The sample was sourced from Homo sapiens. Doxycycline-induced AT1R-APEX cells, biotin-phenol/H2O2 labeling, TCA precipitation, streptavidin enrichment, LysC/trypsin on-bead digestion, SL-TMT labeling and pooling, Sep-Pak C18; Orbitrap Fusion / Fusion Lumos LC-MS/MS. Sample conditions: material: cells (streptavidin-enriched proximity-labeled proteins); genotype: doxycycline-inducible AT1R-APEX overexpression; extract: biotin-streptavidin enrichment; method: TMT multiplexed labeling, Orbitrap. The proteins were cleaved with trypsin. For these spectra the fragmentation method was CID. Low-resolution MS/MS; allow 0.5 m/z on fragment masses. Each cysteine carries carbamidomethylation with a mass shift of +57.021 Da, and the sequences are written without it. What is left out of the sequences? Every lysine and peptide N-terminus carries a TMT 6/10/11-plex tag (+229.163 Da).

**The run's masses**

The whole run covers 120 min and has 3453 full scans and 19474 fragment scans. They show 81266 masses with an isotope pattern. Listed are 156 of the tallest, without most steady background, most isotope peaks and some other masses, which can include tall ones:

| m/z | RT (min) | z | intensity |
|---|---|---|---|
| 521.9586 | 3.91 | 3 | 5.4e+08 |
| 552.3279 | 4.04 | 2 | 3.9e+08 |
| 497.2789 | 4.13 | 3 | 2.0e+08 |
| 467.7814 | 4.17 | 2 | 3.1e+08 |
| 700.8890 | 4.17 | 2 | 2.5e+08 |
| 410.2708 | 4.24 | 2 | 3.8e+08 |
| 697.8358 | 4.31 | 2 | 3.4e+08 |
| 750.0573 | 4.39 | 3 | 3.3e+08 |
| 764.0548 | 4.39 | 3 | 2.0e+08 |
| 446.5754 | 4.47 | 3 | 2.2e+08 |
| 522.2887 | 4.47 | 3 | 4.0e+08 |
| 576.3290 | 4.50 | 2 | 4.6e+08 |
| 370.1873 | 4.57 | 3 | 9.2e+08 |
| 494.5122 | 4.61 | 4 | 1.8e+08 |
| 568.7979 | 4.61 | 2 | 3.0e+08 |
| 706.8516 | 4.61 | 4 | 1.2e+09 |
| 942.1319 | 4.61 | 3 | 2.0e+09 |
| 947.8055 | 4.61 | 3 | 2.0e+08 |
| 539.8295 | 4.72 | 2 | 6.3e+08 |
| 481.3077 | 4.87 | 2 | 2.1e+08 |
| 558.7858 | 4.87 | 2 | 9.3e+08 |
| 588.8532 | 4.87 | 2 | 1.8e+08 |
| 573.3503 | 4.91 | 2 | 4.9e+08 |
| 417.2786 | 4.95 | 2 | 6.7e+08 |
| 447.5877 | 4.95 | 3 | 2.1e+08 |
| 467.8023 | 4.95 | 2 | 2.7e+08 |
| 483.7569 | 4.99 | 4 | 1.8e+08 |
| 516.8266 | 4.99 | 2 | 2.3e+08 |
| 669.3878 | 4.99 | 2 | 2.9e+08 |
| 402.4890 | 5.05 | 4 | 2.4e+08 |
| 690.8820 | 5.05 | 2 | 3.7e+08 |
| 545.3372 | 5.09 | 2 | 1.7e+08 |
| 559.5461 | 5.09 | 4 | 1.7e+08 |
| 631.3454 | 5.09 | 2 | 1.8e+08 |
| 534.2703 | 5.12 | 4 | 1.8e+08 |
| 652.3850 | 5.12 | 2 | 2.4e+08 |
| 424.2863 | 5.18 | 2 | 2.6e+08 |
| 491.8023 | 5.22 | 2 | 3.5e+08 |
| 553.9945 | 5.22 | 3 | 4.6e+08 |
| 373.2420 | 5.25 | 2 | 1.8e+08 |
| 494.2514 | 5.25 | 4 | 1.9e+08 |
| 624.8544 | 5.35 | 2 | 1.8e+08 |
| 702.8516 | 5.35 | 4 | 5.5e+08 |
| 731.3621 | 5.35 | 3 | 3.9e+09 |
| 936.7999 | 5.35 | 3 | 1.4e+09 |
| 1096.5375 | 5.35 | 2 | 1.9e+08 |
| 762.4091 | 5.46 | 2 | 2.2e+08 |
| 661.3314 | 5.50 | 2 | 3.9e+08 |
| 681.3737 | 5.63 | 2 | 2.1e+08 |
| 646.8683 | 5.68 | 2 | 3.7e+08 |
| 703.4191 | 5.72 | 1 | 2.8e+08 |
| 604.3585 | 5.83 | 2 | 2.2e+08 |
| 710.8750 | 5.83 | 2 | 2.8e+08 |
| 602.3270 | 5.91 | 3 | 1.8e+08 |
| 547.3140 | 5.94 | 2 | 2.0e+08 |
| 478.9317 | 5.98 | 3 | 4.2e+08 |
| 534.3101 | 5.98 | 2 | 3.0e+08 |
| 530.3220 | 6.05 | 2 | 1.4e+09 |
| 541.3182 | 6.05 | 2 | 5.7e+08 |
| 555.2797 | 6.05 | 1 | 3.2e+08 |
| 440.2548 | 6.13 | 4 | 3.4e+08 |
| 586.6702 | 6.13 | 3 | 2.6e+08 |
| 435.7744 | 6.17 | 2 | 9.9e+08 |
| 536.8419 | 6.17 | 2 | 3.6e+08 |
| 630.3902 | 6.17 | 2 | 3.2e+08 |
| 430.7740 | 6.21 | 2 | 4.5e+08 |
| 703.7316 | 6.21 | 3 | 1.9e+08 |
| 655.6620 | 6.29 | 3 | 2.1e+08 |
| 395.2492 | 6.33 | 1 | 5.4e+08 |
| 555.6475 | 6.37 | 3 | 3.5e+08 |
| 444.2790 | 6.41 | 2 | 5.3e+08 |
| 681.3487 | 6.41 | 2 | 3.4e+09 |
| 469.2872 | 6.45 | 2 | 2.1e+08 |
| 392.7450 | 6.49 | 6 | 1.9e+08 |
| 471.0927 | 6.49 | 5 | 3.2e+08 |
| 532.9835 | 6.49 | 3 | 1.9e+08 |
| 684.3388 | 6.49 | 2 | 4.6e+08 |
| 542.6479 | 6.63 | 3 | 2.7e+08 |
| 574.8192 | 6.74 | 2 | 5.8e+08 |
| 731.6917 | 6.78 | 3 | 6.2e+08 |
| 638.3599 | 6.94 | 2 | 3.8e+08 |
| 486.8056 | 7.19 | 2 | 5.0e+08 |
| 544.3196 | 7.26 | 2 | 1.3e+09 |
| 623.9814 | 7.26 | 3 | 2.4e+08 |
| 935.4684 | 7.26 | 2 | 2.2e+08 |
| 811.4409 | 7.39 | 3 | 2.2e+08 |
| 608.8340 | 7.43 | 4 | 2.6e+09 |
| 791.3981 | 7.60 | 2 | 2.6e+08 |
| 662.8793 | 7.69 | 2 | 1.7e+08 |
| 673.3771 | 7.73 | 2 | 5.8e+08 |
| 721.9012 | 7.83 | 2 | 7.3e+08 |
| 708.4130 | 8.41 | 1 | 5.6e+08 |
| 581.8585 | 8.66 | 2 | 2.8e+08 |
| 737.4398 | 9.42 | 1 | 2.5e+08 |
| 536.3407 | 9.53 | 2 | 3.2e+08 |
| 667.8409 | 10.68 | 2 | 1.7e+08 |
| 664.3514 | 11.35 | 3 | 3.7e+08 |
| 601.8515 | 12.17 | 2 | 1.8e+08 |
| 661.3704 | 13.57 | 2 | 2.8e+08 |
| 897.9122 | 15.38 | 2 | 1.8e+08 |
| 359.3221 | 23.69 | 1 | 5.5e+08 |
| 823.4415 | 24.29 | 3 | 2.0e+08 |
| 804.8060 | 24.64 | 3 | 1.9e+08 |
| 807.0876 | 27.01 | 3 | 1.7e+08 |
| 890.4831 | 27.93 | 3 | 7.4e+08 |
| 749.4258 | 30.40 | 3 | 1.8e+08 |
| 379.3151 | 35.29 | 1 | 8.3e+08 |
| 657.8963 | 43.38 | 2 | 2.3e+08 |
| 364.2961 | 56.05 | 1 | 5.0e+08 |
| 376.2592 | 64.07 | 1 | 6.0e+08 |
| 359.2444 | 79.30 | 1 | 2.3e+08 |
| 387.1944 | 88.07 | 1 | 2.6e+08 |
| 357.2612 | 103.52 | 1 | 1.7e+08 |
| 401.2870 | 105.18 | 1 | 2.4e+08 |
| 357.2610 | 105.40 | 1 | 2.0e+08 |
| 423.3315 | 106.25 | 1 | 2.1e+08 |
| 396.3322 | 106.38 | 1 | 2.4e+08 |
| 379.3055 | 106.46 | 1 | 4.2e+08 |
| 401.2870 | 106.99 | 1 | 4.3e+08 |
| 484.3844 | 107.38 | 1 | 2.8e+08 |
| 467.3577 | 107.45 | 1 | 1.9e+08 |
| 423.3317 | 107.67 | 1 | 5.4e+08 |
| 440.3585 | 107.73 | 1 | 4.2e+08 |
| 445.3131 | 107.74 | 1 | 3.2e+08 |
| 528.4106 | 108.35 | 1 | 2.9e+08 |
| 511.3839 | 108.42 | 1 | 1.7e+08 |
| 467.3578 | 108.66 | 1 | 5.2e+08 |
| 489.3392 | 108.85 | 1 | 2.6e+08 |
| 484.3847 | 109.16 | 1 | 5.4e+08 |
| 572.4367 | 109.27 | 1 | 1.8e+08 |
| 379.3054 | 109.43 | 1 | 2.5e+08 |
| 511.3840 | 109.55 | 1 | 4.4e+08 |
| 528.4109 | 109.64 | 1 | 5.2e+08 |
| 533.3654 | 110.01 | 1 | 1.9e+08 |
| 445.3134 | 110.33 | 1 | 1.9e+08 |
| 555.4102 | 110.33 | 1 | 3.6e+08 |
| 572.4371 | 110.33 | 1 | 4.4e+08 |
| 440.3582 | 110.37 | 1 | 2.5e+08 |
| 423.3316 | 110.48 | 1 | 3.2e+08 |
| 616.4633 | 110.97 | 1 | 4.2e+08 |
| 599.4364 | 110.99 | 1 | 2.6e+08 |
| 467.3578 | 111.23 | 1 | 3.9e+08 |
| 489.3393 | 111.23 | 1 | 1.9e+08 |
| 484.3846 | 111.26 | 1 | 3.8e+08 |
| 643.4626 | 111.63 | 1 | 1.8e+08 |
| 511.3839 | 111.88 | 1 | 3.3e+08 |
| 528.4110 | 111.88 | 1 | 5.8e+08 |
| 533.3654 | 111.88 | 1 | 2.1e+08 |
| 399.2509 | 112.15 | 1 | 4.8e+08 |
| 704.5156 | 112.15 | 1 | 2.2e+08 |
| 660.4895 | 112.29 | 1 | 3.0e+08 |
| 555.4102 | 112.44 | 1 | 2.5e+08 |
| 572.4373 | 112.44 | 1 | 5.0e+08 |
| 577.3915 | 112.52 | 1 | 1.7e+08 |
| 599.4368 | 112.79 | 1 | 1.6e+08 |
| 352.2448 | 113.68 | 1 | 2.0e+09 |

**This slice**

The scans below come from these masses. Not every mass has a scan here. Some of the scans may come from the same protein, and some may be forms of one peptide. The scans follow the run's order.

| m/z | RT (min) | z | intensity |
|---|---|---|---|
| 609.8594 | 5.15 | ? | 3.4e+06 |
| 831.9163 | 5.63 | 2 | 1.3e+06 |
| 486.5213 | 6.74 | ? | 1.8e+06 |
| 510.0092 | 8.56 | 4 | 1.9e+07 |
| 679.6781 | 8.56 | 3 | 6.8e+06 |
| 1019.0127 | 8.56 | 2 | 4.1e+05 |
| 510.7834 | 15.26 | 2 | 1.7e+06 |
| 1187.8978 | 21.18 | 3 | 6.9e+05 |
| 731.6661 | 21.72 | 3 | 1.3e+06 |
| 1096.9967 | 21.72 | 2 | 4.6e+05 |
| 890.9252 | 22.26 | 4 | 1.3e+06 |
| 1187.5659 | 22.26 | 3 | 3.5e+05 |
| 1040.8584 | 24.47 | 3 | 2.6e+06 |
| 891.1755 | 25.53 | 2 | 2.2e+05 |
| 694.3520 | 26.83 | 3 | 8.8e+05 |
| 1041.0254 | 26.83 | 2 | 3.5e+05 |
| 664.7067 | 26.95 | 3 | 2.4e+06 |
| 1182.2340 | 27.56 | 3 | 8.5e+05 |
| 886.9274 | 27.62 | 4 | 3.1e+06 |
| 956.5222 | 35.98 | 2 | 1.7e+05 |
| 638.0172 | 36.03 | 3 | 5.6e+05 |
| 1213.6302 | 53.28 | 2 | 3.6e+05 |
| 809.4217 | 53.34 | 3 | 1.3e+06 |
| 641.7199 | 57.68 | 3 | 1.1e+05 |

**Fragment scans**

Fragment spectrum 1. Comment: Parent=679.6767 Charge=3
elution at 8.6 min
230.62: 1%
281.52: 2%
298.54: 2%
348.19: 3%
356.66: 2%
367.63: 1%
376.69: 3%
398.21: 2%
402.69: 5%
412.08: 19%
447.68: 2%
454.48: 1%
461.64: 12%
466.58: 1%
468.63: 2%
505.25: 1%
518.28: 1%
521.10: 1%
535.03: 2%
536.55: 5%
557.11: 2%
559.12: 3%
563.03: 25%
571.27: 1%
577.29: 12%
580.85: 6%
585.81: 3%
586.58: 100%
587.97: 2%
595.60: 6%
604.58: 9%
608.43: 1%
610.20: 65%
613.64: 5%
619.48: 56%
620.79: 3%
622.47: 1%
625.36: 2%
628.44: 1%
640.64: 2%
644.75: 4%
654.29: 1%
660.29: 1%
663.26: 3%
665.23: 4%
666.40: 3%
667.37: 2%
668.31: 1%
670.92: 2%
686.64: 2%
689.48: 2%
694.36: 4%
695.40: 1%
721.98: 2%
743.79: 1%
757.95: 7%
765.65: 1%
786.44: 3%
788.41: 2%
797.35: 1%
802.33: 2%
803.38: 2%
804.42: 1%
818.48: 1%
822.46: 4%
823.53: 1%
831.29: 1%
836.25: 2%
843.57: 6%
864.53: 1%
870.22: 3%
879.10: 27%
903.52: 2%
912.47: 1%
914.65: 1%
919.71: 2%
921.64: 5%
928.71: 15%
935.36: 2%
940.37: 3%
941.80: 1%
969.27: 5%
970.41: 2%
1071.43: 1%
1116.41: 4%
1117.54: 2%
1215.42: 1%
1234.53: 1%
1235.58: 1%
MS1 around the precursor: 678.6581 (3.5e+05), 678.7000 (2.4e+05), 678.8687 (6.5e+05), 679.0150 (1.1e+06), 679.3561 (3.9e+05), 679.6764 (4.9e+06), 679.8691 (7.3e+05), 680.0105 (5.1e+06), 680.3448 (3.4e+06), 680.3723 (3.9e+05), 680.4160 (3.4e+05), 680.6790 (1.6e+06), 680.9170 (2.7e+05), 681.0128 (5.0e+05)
Identified fragments: 969.27: y_9+, 1116.41: y_10+ +F, 694.36: b_4+, 822.46: b_5+ +Q, 412.08: b_5++, 921.64: b_6+ +V, 461.64: b_6++, 620.79: b_9++ +FGD, 689.48: b_10++ +H, 757.95: b_11++ +H, 843.57: b_13++ +GN, 879.10: b_14++ +A, 586.58: b_14+++, 928.71: b_15++ +V, 619.48: b_15+++, 577.29: b_3-H2O+, 563.03: b_13+++ or b_8++, 695.40: b_4+ 13C, 823.53: b_5+ 13C, 970.41: y_9+ 13C, 1117.54: y_10+ 13C
Best match: HVEVQVFGDHHGNAVY
Match confidence: 0.99

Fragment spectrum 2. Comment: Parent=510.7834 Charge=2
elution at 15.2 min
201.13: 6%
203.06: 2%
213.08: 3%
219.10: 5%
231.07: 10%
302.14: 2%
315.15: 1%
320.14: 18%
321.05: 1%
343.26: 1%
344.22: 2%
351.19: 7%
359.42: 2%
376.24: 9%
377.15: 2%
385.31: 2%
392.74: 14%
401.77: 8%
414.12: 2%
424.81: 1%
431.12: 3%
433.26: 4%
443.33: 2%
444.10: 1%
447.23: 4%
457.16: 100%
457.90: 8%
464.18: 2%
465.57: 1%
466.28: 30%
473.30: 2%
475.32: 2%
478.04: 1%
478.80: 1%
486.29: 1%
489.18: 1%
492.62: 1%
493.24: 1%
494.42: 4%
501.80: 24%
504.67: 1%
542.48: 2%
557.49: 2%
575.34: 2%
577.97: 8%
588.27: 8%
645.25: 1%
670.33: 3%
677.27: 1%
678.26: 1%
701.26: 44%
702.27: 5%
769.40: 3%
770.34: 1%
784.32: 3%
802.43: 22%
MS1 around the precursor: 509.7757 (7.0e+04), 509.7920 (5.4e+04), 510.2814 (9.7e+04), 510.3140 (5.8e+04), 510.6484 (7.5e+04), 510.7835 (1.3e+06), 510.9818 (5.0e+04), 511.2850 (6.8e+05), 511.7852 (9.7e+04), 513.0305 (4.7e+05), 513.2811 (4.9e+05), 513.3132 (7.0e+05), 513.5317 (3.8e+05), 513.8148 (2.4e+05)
Identified fragments: 219.10: y_2+ +EA, 320.14: y_3+ +T, 433.26: y_4+ +I, 457.16: b_2+ +NL, 588.27: b_3+ +M, 701.26: b_4+ +I, 802.43: b_5+ +T, 201.13: y_2-H2O+, 302.14: y_3-H2O+, 784.32: b_5-H2O+, 501.80: precursor-H2O++, 702.27: b_4+ 13C
Best match: NLMITEA
Match confidence: 0.98

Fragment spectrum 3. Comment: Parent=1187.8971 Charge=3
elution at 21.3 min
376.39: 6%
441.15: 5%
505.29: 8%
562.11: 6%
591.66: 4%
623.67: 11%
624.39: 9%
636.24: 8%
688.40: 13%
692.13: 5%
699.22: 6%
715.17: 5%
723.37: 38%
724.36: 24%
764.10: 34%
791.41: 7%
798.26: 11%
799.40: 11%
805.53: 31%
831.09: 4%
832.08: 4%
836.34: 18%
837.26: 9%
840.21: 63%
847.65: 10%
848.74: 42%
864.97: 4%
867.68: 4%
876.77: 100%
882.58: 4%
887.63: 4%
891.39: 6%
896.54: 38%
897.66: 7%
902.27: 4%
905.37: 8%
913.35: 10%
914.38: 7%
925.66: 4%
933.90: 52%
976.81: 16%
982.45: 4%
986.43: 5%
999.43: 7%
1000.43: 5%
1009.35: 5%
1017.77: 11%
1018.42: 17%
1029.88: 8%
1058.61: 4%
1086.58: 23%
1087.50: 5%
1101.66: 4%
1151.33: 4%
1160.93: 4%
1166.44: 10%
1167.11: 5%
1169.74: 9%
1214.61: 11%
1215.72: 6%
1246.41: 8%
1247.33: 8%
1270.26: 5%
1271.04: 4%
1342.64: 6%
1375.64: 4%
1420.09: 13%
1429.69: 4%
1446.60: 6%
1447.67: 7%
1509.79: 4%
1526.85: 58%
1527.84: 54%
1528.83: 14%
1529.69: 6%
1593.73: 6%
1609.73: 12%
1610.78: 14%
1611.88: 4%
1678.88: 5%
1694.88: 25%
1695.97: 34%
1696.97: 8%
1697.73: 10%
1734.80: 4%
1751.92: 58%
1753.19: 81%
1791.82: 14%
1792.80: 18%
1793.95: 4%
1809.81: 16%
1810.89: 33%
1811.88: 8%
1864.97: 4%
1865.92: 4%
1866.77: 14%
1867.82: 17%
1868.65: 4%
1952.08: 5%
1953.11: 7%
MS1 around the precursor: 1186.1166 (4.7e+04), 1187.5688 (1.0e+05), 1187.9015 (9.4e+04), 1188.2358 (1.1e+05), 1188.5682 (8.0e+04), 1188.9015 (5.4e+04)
Identified fragments: 376.39: y_1+ +K, 505.29: y_2+ +E, 636.24: y_3+ +M, 723.37: y_4+ +S, 836.34: y_5+ +L, 999.43: y_6+ +Y, 1086.58: y_7+ +S, 1214.61: y_8+ +Q, 1342.64: y_9+ +Q, 1429.69: y_10+ +S, 1526.85: y_11+ +P, 764.10: y_11++, 799.40: y_12++ +A, 1694.88: y_13+ +P, 1751.92: y_14+ +G, 876.77: y_14++, 1864.97: y_15+ +I, 1952.08: y_16+ +S, 976.81: y_16++, 699.22: b_4+, 913.35: b_6+ +VD, 1246.41: b_9+ +M[Oxidation]AD, 623.67: b_9++, 1375.64: b_10+ +E, 688.40: b_10++, 1446.60: b_11+ +A, 1609.73: b_12+ +Y, 805.53: b_12++, 848.74: b_13++ +S, 1809.81: b_14+ +I, 905.37: b_14++, 1866.77: b_15+ +G, 933.90: b_15++, 1018.42: b_17++ +PA, 1420.09: b_24++, 1509.79: y_11-NH3+, 1791.82: b_14-H2O+, 1792.80: b_14-NH3+, 896.54: b_14-H2O++, 837.26: y_5+ 13C, 914.38: b_6+ 13C, 1000.43: y_6+ 13C, 1087.50: y_7+ 13C, 1247.33: b_9+ 13C, 1447.67: b_11+ 13C, 1527.84: y_11+ 13C, 1610.78: b_12+ 13C, 1793.95: b_14-NH3+ 13C, 1865.92: y_15+ 13C, 1867.82: b_15+ 13C, 1953.11: y_16+ 13C
Best match: NSMHVDM[Oxidation]ADEAYSIGPAPSQQSYLSMEK with an M+1 precursor
Match confidence: 0.90

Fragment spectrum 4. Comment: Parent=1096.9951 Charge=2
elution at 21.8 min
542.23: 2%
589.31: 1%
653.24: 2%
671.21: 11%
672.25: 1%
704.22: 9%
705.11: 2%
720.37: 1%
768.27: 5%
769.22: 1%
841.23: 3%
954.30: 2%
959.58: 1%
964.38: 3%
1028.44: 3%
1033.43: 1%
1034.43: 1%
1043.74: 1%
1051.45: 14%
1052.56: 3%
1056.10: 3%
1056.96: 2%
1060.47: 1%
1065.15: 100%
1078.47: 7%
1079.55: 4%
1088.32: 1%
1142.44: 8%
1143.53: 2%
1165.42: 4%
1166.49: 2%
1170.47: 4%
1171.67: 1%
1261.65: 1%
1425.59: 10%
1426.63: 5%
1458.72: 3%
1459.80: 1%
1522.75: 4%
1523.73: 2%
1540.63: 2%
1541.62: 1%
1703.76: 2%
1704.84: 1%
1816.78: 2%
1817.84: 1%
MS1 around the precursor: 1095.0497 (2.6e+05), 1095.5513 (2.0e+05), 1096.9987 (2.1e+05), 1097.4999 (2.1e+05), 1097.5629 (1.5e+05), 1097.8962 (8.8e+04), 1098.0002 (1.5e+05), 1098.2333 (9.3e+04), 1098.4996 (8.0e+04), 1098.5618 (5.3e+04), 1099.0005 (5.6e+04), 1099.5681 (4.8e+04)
Identified fragments: 542.23: y_4+, 671.21: y_5+ +E, 1051.45: y_9+, 1165.42: y_10+ +N, 1425.59: y_12+ +ME, 1028.44: b_6+, 1142.44: b_7+ +N, 1522.75: b_11+, 1033.43: y_9-H2O+, 704.22: y_12-H2O++, 672.25: y_5+ 13C, 1052.56: y_9+ 13C, 1143.53: b_7+ 13C, 1166.49: y_10+ 13C, 1426.63: y_12+ 13C, 1523.73: b_11+ 13C
Best match: M[Oxidation]LYDMENPPADEYFGR
Match confidence: 0.99

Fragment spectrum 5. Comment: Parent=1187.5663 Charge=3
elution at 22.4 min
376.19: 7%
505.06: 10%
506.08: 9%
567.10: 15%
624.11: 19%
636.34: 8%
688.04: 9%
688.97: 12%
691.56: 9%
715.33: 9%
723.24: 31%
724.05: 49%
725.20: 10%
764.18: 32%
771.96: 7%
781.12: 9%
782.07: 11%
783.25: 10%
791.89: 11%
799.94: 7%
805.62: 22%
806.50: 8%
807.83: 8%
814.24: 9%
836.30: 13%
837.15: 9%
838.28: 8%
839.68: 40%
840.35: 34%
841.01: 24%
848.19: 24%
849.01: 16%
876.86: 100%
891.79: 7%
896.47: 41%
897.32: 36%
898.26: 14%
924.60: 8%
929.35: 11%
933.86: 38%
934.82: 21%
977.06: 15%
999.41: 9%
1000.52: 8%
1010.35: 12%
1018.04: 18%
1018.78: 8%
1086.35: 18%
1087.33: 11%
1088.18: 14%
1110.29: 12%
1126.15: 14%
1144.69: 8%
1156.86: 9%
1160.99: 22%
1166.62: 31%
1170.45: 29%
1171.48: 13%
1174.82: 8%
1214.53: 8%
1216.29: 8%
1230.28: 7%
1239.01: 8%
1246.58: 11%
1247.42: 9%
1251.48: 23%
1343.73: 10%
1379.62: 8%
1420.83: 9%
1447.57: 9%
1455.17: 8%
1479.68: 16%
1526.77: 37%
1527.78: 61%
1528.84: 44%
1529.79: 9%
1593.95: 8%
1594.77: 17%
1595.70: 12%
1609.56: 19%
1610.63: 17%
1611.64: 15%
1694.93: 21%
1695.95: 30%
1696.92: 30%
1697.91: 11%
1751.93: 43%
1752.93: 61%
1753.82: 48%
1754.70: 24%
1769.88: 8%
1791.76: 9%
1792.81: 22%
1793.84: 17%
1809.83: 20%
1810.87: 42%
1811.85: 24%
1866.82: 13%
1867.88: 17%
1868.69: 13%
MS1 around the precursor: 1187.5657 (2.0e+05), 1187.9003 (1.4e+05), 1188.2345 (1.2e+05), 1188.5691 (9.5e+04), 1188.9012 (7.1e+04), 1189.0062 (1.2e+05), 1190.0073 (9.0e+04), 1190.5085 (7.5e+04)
Identified fragments: 376.19: y_1+ +K, 636.34: y_3+ +ME, 723.24: y_4+ +S, 836.30: y_5+ +L, 999.41: y_6+ +Y, 1214.53: y_8+ +QS, 1526.77: y_11+ +PSQ, 764.18: y_11++, 1694.93: y_13+ +PA, 848.19: y_13++, 1751.93: y_14+ +G, 876.86: y_14++, 1251.48: y_21++, 715.33: b_4+, 814.24: b_5+ +V, 929.35: b_6+ +D, 1246.58: b_9+ +MAD, 624.11: b_9++, 724.05: b_11++ +EA, 805.62: b_12++ +Y, 1809.83: b_14+ +SI, 1866.82: b_15+ +G, 933.86: b_15++, 1018.04: b_17++ +PA, 1110.29: b_19++ +PS, 1791.76: b_14-H2O+, 896.47: b_14-H2O++, 1609.56: b_12+ or y_27++, 837.15: y_5+ 13C, 1247.42: b_9+ 13C, 1867.88: b_15+ 13C
Best match: NSM[Oxidation]HVDMADEAYSIGPAPSQQSYLSMEK
Match confidence: 0.90
Other contenders: NSMHVDM[Oxidation]ADEAYSIGPAPSQQSYLSMEK (0.10)

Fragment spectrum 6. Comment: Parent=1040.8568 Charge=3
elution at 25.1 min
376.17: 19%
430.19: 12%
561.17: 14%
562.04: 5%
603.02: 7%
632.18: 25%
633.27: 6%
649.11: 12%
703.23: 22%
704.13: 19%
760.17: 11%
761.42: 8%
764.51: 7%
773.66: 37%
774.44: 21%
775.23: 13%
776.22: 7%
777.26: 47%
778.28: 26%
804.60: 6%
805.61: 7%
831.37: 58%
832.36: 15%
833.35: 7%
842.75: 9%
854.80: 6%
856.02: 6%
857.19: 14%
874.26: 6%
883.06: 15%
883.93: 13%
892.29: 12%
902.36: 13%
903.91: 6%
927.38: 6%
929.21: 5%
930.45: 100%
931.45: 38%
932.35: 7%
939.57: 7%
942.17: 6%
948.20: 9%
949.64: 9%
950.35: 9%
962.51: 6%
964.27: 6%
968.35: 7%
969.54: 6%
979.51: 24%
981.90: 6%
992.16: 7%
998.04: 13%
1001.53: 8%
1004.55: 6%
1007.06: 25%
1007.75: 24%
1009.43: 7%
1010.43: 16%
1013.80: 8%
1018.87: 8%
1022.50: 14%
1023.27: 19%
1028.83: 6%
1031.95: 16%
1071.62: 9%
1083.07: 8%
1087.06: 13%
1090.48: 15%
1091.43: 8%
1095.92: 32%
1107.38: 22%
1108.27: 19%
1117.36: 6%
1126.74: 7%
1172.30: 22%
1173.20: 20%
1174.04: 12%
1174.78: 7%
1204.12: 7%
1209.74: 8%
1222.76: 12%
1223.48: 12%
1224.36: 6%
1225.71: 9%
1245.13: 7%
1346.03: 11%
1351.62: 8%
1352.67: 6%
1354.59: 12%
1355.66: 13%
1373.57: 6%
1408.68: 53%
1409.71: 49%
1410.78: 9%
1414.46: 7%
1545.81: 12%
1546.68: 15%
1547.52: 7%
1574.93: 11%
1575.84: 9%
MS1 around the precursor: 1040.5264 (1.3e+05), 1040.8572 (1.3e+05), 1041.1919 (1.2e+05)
Identified fragments: 376.17: y_1+ +K, 649.11: y_3+ +CL, 777.26: y_4+ +Q, 892.29: y_5+ +D, 979.51: y_6+ +S, 1223.48: y_8+ +DQ[Deamidated], 1546.68: y_11+ +HGE, 773.66: y_11++, 948.20: y_14++ +EGY, 1095.92: y_17++ +PVV, 1209.74: y_20++ +AGV, 1245.13: y_21++ +A, 1346.03: y_23++ +MA, 430.19: b_2+ +SI, 561.17: b_3+ +M, 632.18: b_4+ +A, 703.23: b_5+ +A, 831.37: b_7+ +AG, 930.45: b_8+ +V, 1126.74: b_10+ +PV, 1225.71: b_11+ +V, 1354.59: b_12+ +E, 1574.93: b_14+ +GY, 949.64: b_17++ +HGE, 1007.06: b_18++ +D, 1071.62: b_19++ +Q[Deamidated], 1090.48: y_7-H2O+, 1087.06: y_17-H2O++, 1009.43: b_9-H2O+, 998.04: y_15++ or b_18-H2O++, 562.04: b_3+ 13C, 633.27: b_4+ 13C, 778.28: y_4+ 13C, 832.36: b_7+ 13C, 931.45: b_8+ 13C, 1224.36: y_8+ 13C, 1547.52: y_11+ 13C, 1575.84: b_14+ 13C
Best match: SIMAAAGVPVVEGYHGEDQ[Deamidated]SDQCLK
Match confidence: 0.85

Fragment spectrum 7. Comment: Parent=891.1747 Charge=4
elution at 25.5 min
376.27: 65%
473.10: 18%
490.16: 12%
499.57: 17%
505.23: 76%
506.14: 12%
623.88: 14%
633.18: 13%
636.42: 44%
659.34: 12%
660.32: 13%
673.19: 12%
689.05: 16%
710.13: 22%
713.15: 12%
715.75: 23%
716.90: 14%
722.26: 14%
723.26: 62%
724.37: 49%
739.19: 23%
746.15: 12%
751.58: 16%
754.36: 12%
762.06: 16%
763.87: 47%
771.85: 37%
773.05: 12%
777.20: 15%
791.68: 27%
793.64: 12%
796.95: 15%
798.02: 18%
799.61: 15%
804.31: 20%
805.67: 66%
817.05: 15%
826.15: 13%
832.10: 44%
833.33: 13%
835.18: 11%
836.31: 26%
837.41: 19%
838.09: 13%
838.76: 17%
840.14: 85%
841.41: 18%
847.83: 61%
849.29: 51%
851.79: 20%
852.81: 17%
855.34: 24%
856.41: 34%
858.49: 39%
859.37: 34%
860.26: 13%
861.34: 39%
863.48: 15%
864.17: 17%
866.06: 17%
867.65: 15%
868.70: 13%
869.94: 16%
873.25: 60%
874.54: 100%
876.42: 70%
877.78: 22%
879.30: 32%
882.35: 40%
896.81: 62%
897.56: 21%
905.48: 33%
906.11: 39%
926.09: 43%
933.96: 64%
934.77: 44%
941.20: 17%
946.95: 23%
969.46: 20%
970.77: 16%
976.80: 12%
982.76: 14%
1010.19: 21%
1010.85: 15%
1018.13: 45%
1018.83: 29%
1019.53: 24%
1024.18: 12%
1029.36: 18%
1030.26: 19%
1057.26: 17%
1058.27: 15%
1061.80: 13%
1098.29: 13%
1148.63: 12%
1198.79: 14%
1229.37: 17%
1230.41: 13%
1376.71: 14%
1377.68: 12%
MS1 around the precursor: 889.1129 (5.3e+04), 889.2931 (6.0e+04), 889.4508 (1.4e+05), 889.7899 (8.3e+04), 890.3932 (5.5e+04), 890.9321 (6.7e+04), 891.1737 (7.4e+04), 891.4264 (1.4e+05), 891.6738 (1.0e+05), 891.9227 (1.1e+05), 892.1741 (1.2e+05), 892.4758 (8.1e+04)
Identified fragments: 376.27: y_1+ +K, 505.23: y_2+ +E, 636.42: y_3+ +M, 723.26: y_4+ +S, 836.31: y_5+ +L, 763.87: y_11++, 799.61: y_12++ +A, 876.42: y_14++ +GP, 976.80: y_16++ +SI, 623.88: b_9++, 905.48: b_14++, 933.96: b_15++ +G, 1018.13: b_17++ +PA, 506.14: y_2+ 13C
Best match: NSM[Oxidation]HVDMADEAYSIGPAPSQQSYLSMEK with an M+1 precursor
Match confidence: 0.30
Other contenders: N[Deamidated]SMHVDM[Oxidation]ADEAYSIGPAPSQQSYLSMEK (0.30); N[Deamidated]SM[Oxidation]HVDMADEAYSIGPAPSQQSYLSMEK (0.25)

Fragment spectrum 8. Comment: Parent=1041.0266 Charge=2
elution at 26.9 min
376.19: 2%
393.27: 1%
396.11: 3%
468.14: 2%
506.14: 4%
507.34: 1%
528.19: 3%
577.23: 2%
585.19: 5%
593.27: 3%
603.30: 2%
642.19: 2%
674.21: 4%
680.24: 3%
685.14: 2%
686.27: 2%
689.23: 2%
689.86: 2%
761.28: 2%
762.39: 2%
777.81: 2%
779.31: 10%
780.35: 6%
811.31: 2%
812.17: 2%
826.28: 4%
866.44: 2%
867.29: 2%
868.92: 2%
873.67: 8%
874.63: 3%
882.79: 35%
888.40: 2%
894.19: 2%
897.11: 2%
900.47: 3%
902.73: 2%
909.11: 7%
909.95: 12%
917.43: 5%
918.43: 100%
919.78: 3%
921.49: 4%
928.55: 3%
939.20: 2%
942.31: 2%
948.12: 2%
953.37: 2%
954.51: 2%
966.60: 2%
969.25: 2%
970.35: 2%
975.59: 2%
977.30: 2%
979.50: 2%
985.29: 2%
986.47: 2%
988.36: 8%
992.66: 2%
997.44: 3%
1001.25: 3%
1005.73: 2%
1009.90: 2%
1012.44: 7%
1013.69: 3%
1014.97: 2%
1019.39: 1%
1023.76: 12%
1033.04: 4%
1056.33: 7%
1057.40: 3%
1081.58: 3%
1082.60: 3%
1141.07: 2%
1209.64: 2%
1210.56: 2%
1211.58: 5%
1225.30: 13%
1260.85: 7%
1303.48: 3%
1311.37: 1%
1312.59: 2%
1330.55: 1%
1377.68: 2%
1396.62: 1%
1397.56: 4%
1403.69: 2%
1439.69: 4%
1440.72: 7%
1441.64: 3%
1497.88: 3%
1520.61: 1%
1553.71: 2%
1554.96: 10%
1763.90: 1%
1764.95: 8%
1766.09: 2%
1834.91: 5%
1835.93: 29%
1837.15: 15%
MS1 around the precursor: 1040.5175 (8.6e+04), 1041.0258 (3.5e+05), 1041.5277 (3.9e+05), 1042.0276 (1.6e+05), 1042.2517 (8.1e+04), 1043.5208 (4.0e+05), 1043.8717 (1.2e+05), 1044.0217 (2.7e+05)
Identified fragments: 528.19: y_5+, 585.19: y_6+ +G, 506.14: b_2+ +YL, 593.27: b_3+ +S, 680.24: b_4+ +S, 779.31: b_5+ +V, 866.44: b_6+ +S, 1081.58: b_8+ +SQ, 1439.69: b_11+ +ETQ, 1553.71: b_13+ +GG, 1834.91: b_16+ +PLA, 507.34: b_2+ 13C, 780.35: b_5+ 13C, 867.29: b_6+ 13C, 1082.60: b_8+ 13C
Best match: YLSSVSSQETQGGPLAPM
Match confidence: 0.90

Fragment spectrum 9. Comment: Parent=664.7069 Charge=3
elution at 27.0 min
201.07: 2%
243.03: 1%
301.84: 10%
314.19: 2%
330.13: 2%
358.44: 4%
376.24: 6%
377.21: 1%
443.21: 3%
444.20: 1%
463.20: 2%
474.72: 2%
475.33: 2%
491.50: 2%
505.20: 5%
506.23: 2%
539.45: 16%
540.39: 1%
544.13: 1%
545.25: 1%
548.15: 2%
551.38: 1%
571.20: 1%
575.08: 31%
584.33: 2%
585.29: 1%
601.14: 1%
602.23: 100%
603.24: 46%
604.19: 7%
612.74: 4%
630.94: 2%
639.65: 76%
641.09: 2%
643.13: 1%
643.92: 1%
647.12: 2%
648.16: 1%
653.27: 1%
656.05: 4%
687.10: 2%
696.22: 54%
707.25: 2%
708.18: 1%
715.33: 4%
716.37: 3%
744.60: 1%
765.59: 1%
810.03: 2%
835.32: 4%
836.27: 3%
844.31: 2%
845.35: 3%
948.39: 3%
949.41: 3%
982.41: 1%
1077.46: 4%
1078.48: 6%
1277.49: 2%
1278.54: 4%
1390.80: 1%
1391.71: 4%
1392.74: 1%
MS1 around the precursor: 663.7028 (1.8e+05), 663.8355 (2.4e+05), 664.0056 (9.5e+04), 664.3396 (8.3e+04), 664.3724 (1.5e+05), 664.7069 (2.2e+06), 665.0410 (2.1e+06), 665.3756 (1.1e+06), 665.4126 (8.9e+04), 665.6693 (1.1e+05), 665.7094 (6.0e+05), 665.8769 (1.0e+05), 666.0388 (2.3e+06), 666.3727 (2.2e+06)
Identified fragments: 376.24: y_1+ +K, 505.20: y_2+ +E, 602.23: y_3+ +P, 301.84: y_3++, 715.33: y_4+ +L, 707.25: b_4+, 835.32: b_5+ +Q, 948.39: b_6+ +L, 474.72: b_6++, 1077.46: b_7+ +E, 539.45: b_7++, 575.08: b_8++ +A, 1277.49: b_9+ +E, 639.65: b_9++, 696.22: b_10++ +L, 377.21: y_1+ 13C, 506.23: y_2+ 13C, 603.24: y_3+ 13C, 708.18: b_4+ 13C, 716.37: y_4+ 13C
Best match: NLSYQLEAELPEK
Match confidence: 0.99

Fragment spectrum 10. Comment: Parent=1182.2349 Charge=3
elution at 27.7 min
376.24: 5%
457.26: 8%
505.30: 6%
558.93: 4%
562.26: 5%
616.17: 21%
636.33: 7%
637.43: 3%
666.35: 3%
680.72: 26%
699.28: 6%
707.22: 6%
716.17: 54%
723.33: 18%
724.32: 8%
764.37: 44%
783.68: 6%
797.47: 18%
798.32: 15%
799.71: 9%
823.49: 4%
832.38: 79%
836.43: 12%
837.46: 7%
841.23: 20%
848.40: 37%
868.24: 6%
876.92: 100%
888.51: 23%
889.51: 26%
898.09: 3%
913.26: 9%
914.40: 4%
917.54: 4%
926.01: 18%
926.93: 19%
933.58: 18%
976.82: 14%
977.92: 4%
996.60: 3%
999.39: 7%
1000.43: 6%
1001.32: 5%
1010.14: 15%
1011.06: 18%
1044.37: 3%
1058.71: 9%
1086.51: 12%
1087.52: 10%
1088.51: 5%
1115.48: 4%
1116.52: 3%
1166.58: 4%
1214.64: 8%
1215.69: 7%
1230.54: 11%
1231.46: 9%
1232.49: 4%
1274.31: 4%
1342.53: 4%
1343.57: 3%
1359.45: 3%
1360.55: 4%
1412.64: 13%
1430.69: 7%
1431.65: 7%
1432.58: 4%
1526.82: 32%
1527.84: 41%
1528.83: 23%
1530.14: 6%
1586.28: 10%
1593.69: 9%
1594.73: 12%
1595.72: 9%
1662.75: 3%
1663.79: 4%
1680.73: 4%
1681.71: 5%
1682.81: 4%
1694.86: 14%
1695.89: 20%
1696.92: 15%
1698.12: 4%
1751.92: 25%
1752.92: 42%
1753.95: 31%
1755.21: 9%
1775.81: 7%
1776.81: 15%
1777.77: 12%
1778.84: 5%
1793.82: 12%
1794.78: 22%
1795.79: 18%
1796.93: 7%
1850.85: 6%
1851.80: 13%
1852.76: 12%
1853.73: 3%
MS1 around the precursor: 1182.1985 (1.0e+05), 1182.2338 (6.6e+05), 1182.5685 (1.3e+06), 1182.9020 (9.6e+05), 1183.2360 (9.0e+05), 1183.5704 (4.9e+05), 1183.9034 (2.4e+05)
Compared with scan 5, the neutral mass is about 15.99 Da lighter. The peaks in common include scan 5's y_6+, y_8+, y_11+, y_11++, y_13+, y_13++, y_14+ and y_14++. Shifted by that mass, divided by the ion's charge: scan 5's b_4+ to 699.28, b_6+ to 913.26, b_9+ to 1230.54, b_9++ to 616.17, b_11++ to 716.17.
Identified fragments: 376.24: y_1+ +K, 505.30: y_2+ +E, 636.33: y_3+ +M, 723.33: y_4+ +S, 836.43: y_5+ +L, 999.39: y_6+ +Y, 1086.51: y_7+ +S, 1214.64: y_8+ +Q, 1526.82: y_11+ +PSQ, 764.37: y_11++, 799.71: y_12++ +A, 1694.86: y_13+ +P, 848.40: y_13++, 1751.92: y_14+ +G, 876.92: y_14++, 976.82: y_16++ +SI, 562.26: b_3+ +NSM, 699.28: b_4+ +H, 913.26: b_6+ +VD, 457.26: b_6++, 1044.37: b_7+ +M, 1115.48: b_8+ +A, 1230.54: b_9+ +D, 616.17: b_9++, 1359.45: b_10+ +E, 680.72: b_10++, 1430.69: b_11+ +A, 716.17: b_11++, 1593.69: b_12+ +Y, 797.47: b_12++, 1680.73: b_13+ +S, 841.23: b_13++, 1793.82: b_14+ +I, 1850.85: b_15+ +G, 926.01: b_15++, 1010.14: b_17++ +PA, 1662.75: b_13-H2O+, 1663.79: b_13-NH3+, 1775.81: b_14-H2O+, 888.51: b_14-H2O++, 1412.64: b_11-H2O+ or y_10-NH3+, 637.43: y_3+ 13C, 724.32: y_4+ 13C, 837.46: y_5+ 13C, 914.40: b_6+ 13C, 1116.52: b_8+ 13C, 1231.46: b_9+ 13C, 1431.65: b_11+ 13C
Best match: NSMHVDMADEAYSIGPAPSQQSYLSMEK
Match confidence: 0.99

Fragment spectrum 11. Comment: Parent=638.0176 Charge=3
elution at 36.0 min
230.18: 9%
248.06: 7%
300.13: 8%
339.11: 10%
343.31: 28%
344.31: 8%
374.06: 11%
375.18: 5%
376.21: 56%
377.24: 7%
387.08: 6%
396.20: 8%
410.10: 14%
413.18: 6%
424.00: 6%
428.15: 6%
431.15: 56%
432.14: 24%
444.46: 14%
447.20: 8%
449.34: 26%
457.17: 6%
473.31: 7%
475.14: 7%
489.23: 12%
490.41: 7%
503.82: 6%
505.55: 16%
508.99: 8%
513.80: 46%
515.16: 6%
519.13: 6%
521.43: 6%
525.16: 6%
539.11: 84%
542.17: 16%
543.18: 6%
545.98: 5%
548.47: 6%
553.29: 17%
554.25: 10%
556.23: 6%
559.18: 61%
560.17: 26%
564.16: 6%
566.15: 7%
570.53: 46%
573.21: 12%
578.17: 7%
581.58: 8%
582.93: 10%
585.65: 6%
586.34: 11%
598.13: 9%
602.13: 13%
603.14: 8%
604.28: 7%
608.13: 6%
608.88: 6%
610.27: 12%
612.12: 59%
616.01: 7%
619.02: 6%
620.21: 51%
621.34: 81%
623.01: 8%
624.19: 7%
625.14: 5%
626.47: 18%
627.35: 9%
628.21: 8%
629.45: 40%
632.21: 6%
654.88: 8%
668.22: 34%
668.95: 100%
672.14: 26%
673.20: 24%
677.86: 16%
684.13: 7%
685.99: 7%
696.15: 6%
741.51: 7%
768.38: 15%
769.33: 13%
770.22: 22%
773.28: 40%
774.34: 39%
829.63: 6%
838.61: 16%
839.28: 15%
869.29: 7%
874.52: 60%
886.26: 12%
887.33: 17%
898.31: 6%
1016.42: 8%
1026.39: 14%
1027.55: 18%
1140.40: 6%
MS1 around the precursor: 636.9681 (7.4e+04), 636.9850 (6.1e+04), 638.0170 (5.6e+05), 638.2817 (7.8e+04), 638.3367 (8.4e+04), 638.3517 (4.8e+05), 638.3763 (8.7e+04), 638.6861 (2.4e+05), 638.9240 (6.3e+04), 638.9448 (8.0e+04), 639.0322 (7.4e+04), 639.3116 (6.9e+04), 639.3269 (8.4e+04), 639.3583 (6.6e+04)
Identified fragments: 374.06: y_3+ +HAF, 431.15: y_4+ +G, 559.18: y_5+ +Q, 672.14: y_6+ +L, 773.28: y_7+ +T, 886.26: y_8+ +I, 573.21: y_10++ +EE, 343.31: b_1+ +I, 553.29: b_3+ +PL, 768.38: b_5+ +SQ, 1026.39: b_7+ +EE, 513.80: b_7++, 570.53: b_8++ +I, 621.34: b_9++ +T, 677.86: b_10++ +L, 741.51: b_11++ +Q, 770.22: b_12++ +G, 838.61: b_13++ +H, 542.17: y_5-NH3+, 612.12: b_9-H2O++, 543.18: y_5-NH3+ 13C, 560.17: y_5+ 13C
Best match: IPLSQEEITLQGHAF
Match confidence: 0.99

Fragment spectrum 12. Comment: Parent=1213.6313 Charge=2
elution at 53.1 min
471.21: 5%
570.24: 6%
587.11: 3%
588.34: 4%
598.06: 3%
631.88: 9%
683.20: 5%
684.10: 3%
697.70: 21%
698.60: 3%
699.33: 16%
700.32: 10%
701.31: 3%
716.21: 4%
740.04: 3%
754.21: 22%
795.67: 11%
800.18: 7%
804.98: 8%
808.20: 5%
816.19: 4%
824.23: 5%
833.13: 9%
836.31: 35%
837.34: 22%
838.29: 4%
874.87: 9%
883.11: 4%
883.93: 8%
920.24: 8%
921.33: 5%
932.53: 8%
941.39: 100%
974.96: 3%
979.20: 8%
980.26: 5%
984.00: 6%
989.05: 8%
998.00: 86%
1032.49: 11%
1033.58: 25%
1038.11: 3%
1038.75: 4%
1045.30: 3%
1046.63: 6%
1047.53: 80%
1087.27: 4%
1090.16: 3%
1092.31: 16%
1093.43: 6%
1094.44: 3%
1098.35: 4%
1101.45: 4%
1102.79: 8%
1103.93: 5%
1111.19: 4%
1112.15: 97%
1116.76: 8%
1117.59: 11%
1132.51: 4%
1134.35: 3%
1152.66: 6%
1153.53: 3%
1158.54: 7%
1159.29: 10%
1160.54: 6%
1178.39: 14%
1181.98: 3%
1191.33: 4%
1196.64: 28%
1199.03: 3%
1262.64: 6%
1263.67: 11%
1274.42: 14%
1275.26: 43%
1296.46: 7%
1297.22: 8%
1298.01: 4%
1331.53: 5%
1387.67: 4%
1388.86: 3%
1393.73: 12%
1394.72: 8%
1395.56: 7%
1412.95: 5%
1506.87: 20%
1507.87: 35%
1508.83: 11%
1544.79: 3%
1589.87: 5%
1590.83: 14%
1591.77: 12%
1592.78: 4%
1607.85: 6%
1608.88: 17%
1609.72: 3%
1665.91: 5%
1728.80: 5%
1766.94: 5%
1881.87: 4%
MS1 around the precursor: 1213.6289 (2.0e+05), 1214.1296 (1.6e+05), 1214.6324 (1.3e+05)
Identified fragments: 920.24: y_8+, 1033.58: y_9+ +I, 1590.83: y_14+, 471.21: b_2+ +LQ, 570.24: b_3+ +V, 699.33: b_4+ +E, 836.31: b_5+ +H, 1032.49: b_7+ +PV, 1262.64: b_9+ +TE, 631.88: b_9++, 1393.73: b_10+ +M, 1506.87: b_11+ +I, 754.21: b_11++, 1607.85: b_12+ +T, 833.13: b_13++ +G, 941.39: b_15++ +TD, 998.00: b_16++ +L, 1047.53: b_17++ +V, 1116.76: b_8-NH3+, 1589.87: b_12-H2O+, 837.34: b_5+ 13C, 921.33: y_8+ 13C, 1591.77: y_14+ 13C
Best match: LQVEHPVTEMITGTDLVEW
Match confidence: 0.99

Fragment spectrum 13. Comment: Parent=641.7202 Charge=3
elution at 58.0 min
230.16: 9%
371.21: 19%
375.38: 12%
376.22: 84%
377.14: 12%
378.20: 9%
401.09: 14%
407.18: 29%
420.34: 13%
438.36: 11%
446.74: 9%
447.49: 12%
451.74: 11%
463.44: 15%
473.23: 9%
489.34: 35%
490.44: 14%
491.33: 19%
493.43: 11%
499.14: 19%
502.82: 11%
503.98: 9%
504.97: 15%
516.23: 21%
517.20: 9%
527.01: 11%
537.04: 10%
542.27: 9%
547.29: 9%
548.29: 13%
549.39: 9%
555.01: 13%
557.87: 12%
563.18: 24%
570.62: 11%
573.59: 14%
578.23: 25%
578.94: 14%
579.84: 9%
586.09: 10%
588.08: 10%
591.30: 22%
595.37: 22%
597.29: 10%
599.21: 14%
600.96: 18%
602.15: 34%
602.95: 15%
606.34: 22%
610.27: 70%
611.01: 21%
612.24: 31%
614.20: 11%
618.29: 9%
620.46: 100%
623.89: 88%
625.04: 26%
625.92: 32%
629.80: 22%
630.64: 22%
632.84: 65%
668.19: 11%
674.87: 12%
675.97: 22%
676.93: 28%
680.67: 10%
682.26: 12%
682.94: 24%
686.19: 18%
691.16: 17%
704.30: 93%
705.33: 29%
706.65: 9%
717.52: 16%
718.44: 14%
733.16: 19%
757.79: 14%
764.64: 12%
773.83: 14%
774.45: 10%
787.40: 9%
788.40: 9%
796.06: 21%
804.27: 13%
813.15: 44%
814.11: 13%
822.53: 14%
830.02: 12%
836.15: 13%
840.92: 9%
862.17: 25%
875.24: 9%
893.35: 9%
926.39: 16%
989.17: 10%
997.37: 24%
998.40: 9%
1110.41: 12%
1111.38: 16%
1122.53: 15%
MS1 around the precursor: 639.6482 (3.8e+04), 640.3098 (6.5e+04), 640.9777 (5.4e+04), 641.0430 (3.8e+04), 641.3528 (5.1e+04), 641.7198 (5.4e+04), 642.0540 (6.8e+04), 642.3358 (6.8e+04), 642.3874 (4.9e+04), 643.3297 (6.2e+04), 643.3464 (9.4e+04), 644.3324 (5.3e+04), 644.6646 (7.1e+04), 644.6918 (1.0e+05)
Identified fragments: 813.15: y_6+, 926.39: y_7+ +L, 1122.53: y_9+ +PV, 610.27: y_10++ +P, 717.52: y_12++ +TL, 773.83: y_13++ +L, 591.30: b_3+ +FLT, 704.30: b_4+ +L, 997.37: b_7+ +PPV, 499.14: b_7++, 1110.41: b_8+ +L, 563.18: y_4+ or a_3+, 705.33: b_4+ 13C, 814.11: y_6+ 13C, 998.40: b_7+ 13C
Best match: FLTLPPVLHLQLM[Oxidation]R
Match confidence: 0.99

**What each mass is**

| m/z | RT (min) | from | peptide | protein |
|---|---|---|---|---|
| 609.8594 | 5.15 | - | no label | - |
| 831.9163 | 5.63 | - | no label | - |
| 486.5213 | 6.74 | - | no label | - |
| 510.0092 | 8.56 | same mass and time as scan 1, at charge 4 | HVEVQVFGDHHGNAVY | MCCC1 |
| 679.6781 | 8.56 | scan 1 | HVEVQVFGDHHGNAVY | MCCC1 |
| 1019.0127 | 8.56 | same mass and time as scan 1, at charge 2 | HVEVQVFGDHHGNAVY | MCCC1 |
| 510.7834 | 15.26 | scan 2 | NLMITEA | PKP2 |
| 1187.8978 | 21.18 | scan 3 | NSMHVDM[Oxidation]ADEAYSIGPAPSQQSYLSMEK with an M+1 precursor | MCCC1 |
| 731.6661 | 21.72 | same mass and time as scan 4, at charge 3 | M[Oxidation]LYDMENPPADEYFGR | LPP |
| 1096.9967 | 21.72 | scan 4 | M[Oxidation]LYDMENPPADEYFGR | LPP |
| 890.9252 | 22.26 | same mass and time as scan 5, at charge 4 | NSM[Oxidation]HVDMADEAYSIGPAPSQQSYLSMEK (site uncertain) | MCCC1 |
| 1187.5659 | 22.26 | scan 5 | NSM[Oxidation]HVDMADEAYSIGPAPSQQSYLSMEK (site uncertain) | MCCC1 |
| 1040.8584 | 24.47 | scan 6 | SIMAAAGVPVVEGYHGEDQ[Deamidated]SDQCLK | MCCC1 |
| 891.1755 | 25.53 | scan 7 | NSM[Oxidation]HVDMADEAYSIGPAPSQQSYLSMEK with an M+1 precursor (modification uncertain) | MCCC1 |
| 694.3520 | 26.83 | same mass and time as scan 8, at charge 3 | YLSSVSSQETQGGPLAPM | MCCC1 |
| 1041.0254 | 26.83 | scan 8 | YLSSVSSQETQGGPLAPM | MCCC1 |
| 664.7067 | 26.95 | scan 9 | NLSYQLEAELPEK | PKP2 |
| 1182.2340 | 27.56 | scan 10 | NSMHVDMADEAYSIGPAPSQQSYLSMEK | MCCC1 |
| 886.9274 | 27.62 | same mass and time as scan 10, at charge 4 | NSMHVDMADEAYSIGPAPSQQSYLSMEK | MCCC1 |
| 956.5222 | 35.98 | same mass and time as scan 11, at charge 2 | IPLSQEEITLQGHAF | MCCC1 |
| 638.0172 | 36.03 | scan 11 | IPLSQEEITLQGHAF | MCCC1 |
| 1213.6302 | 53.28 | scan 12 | LQVEHPVTEMITGTDLVEW | MCCC1 |
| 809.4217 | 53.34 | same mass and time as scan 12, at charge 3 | LQVEHPVTEMITGTDLVEW | MCCC1 |
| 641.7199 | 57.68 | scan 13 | FLTLPPVLHLQLM[Oxidation]R | USP7 |

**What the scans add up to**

- Scans 1, 3, 5, 6, 7, 8, 10, 11 and 12: 6 peptides of Methylcrotonoyl-CoA carboxylase subunit alpha, mitochondrial (MCCC1, Q96RQ3). These scans cover residues 85-112, 168-192, 255-270, 340-358, 368-382 and 636-653 of its 725 residues.
- Scans 2 and 9: 2 peptides of Plakophilin-2 (PKP2, Q99959). These scans cover residues 517-523 and 613-625 of its 881 residues.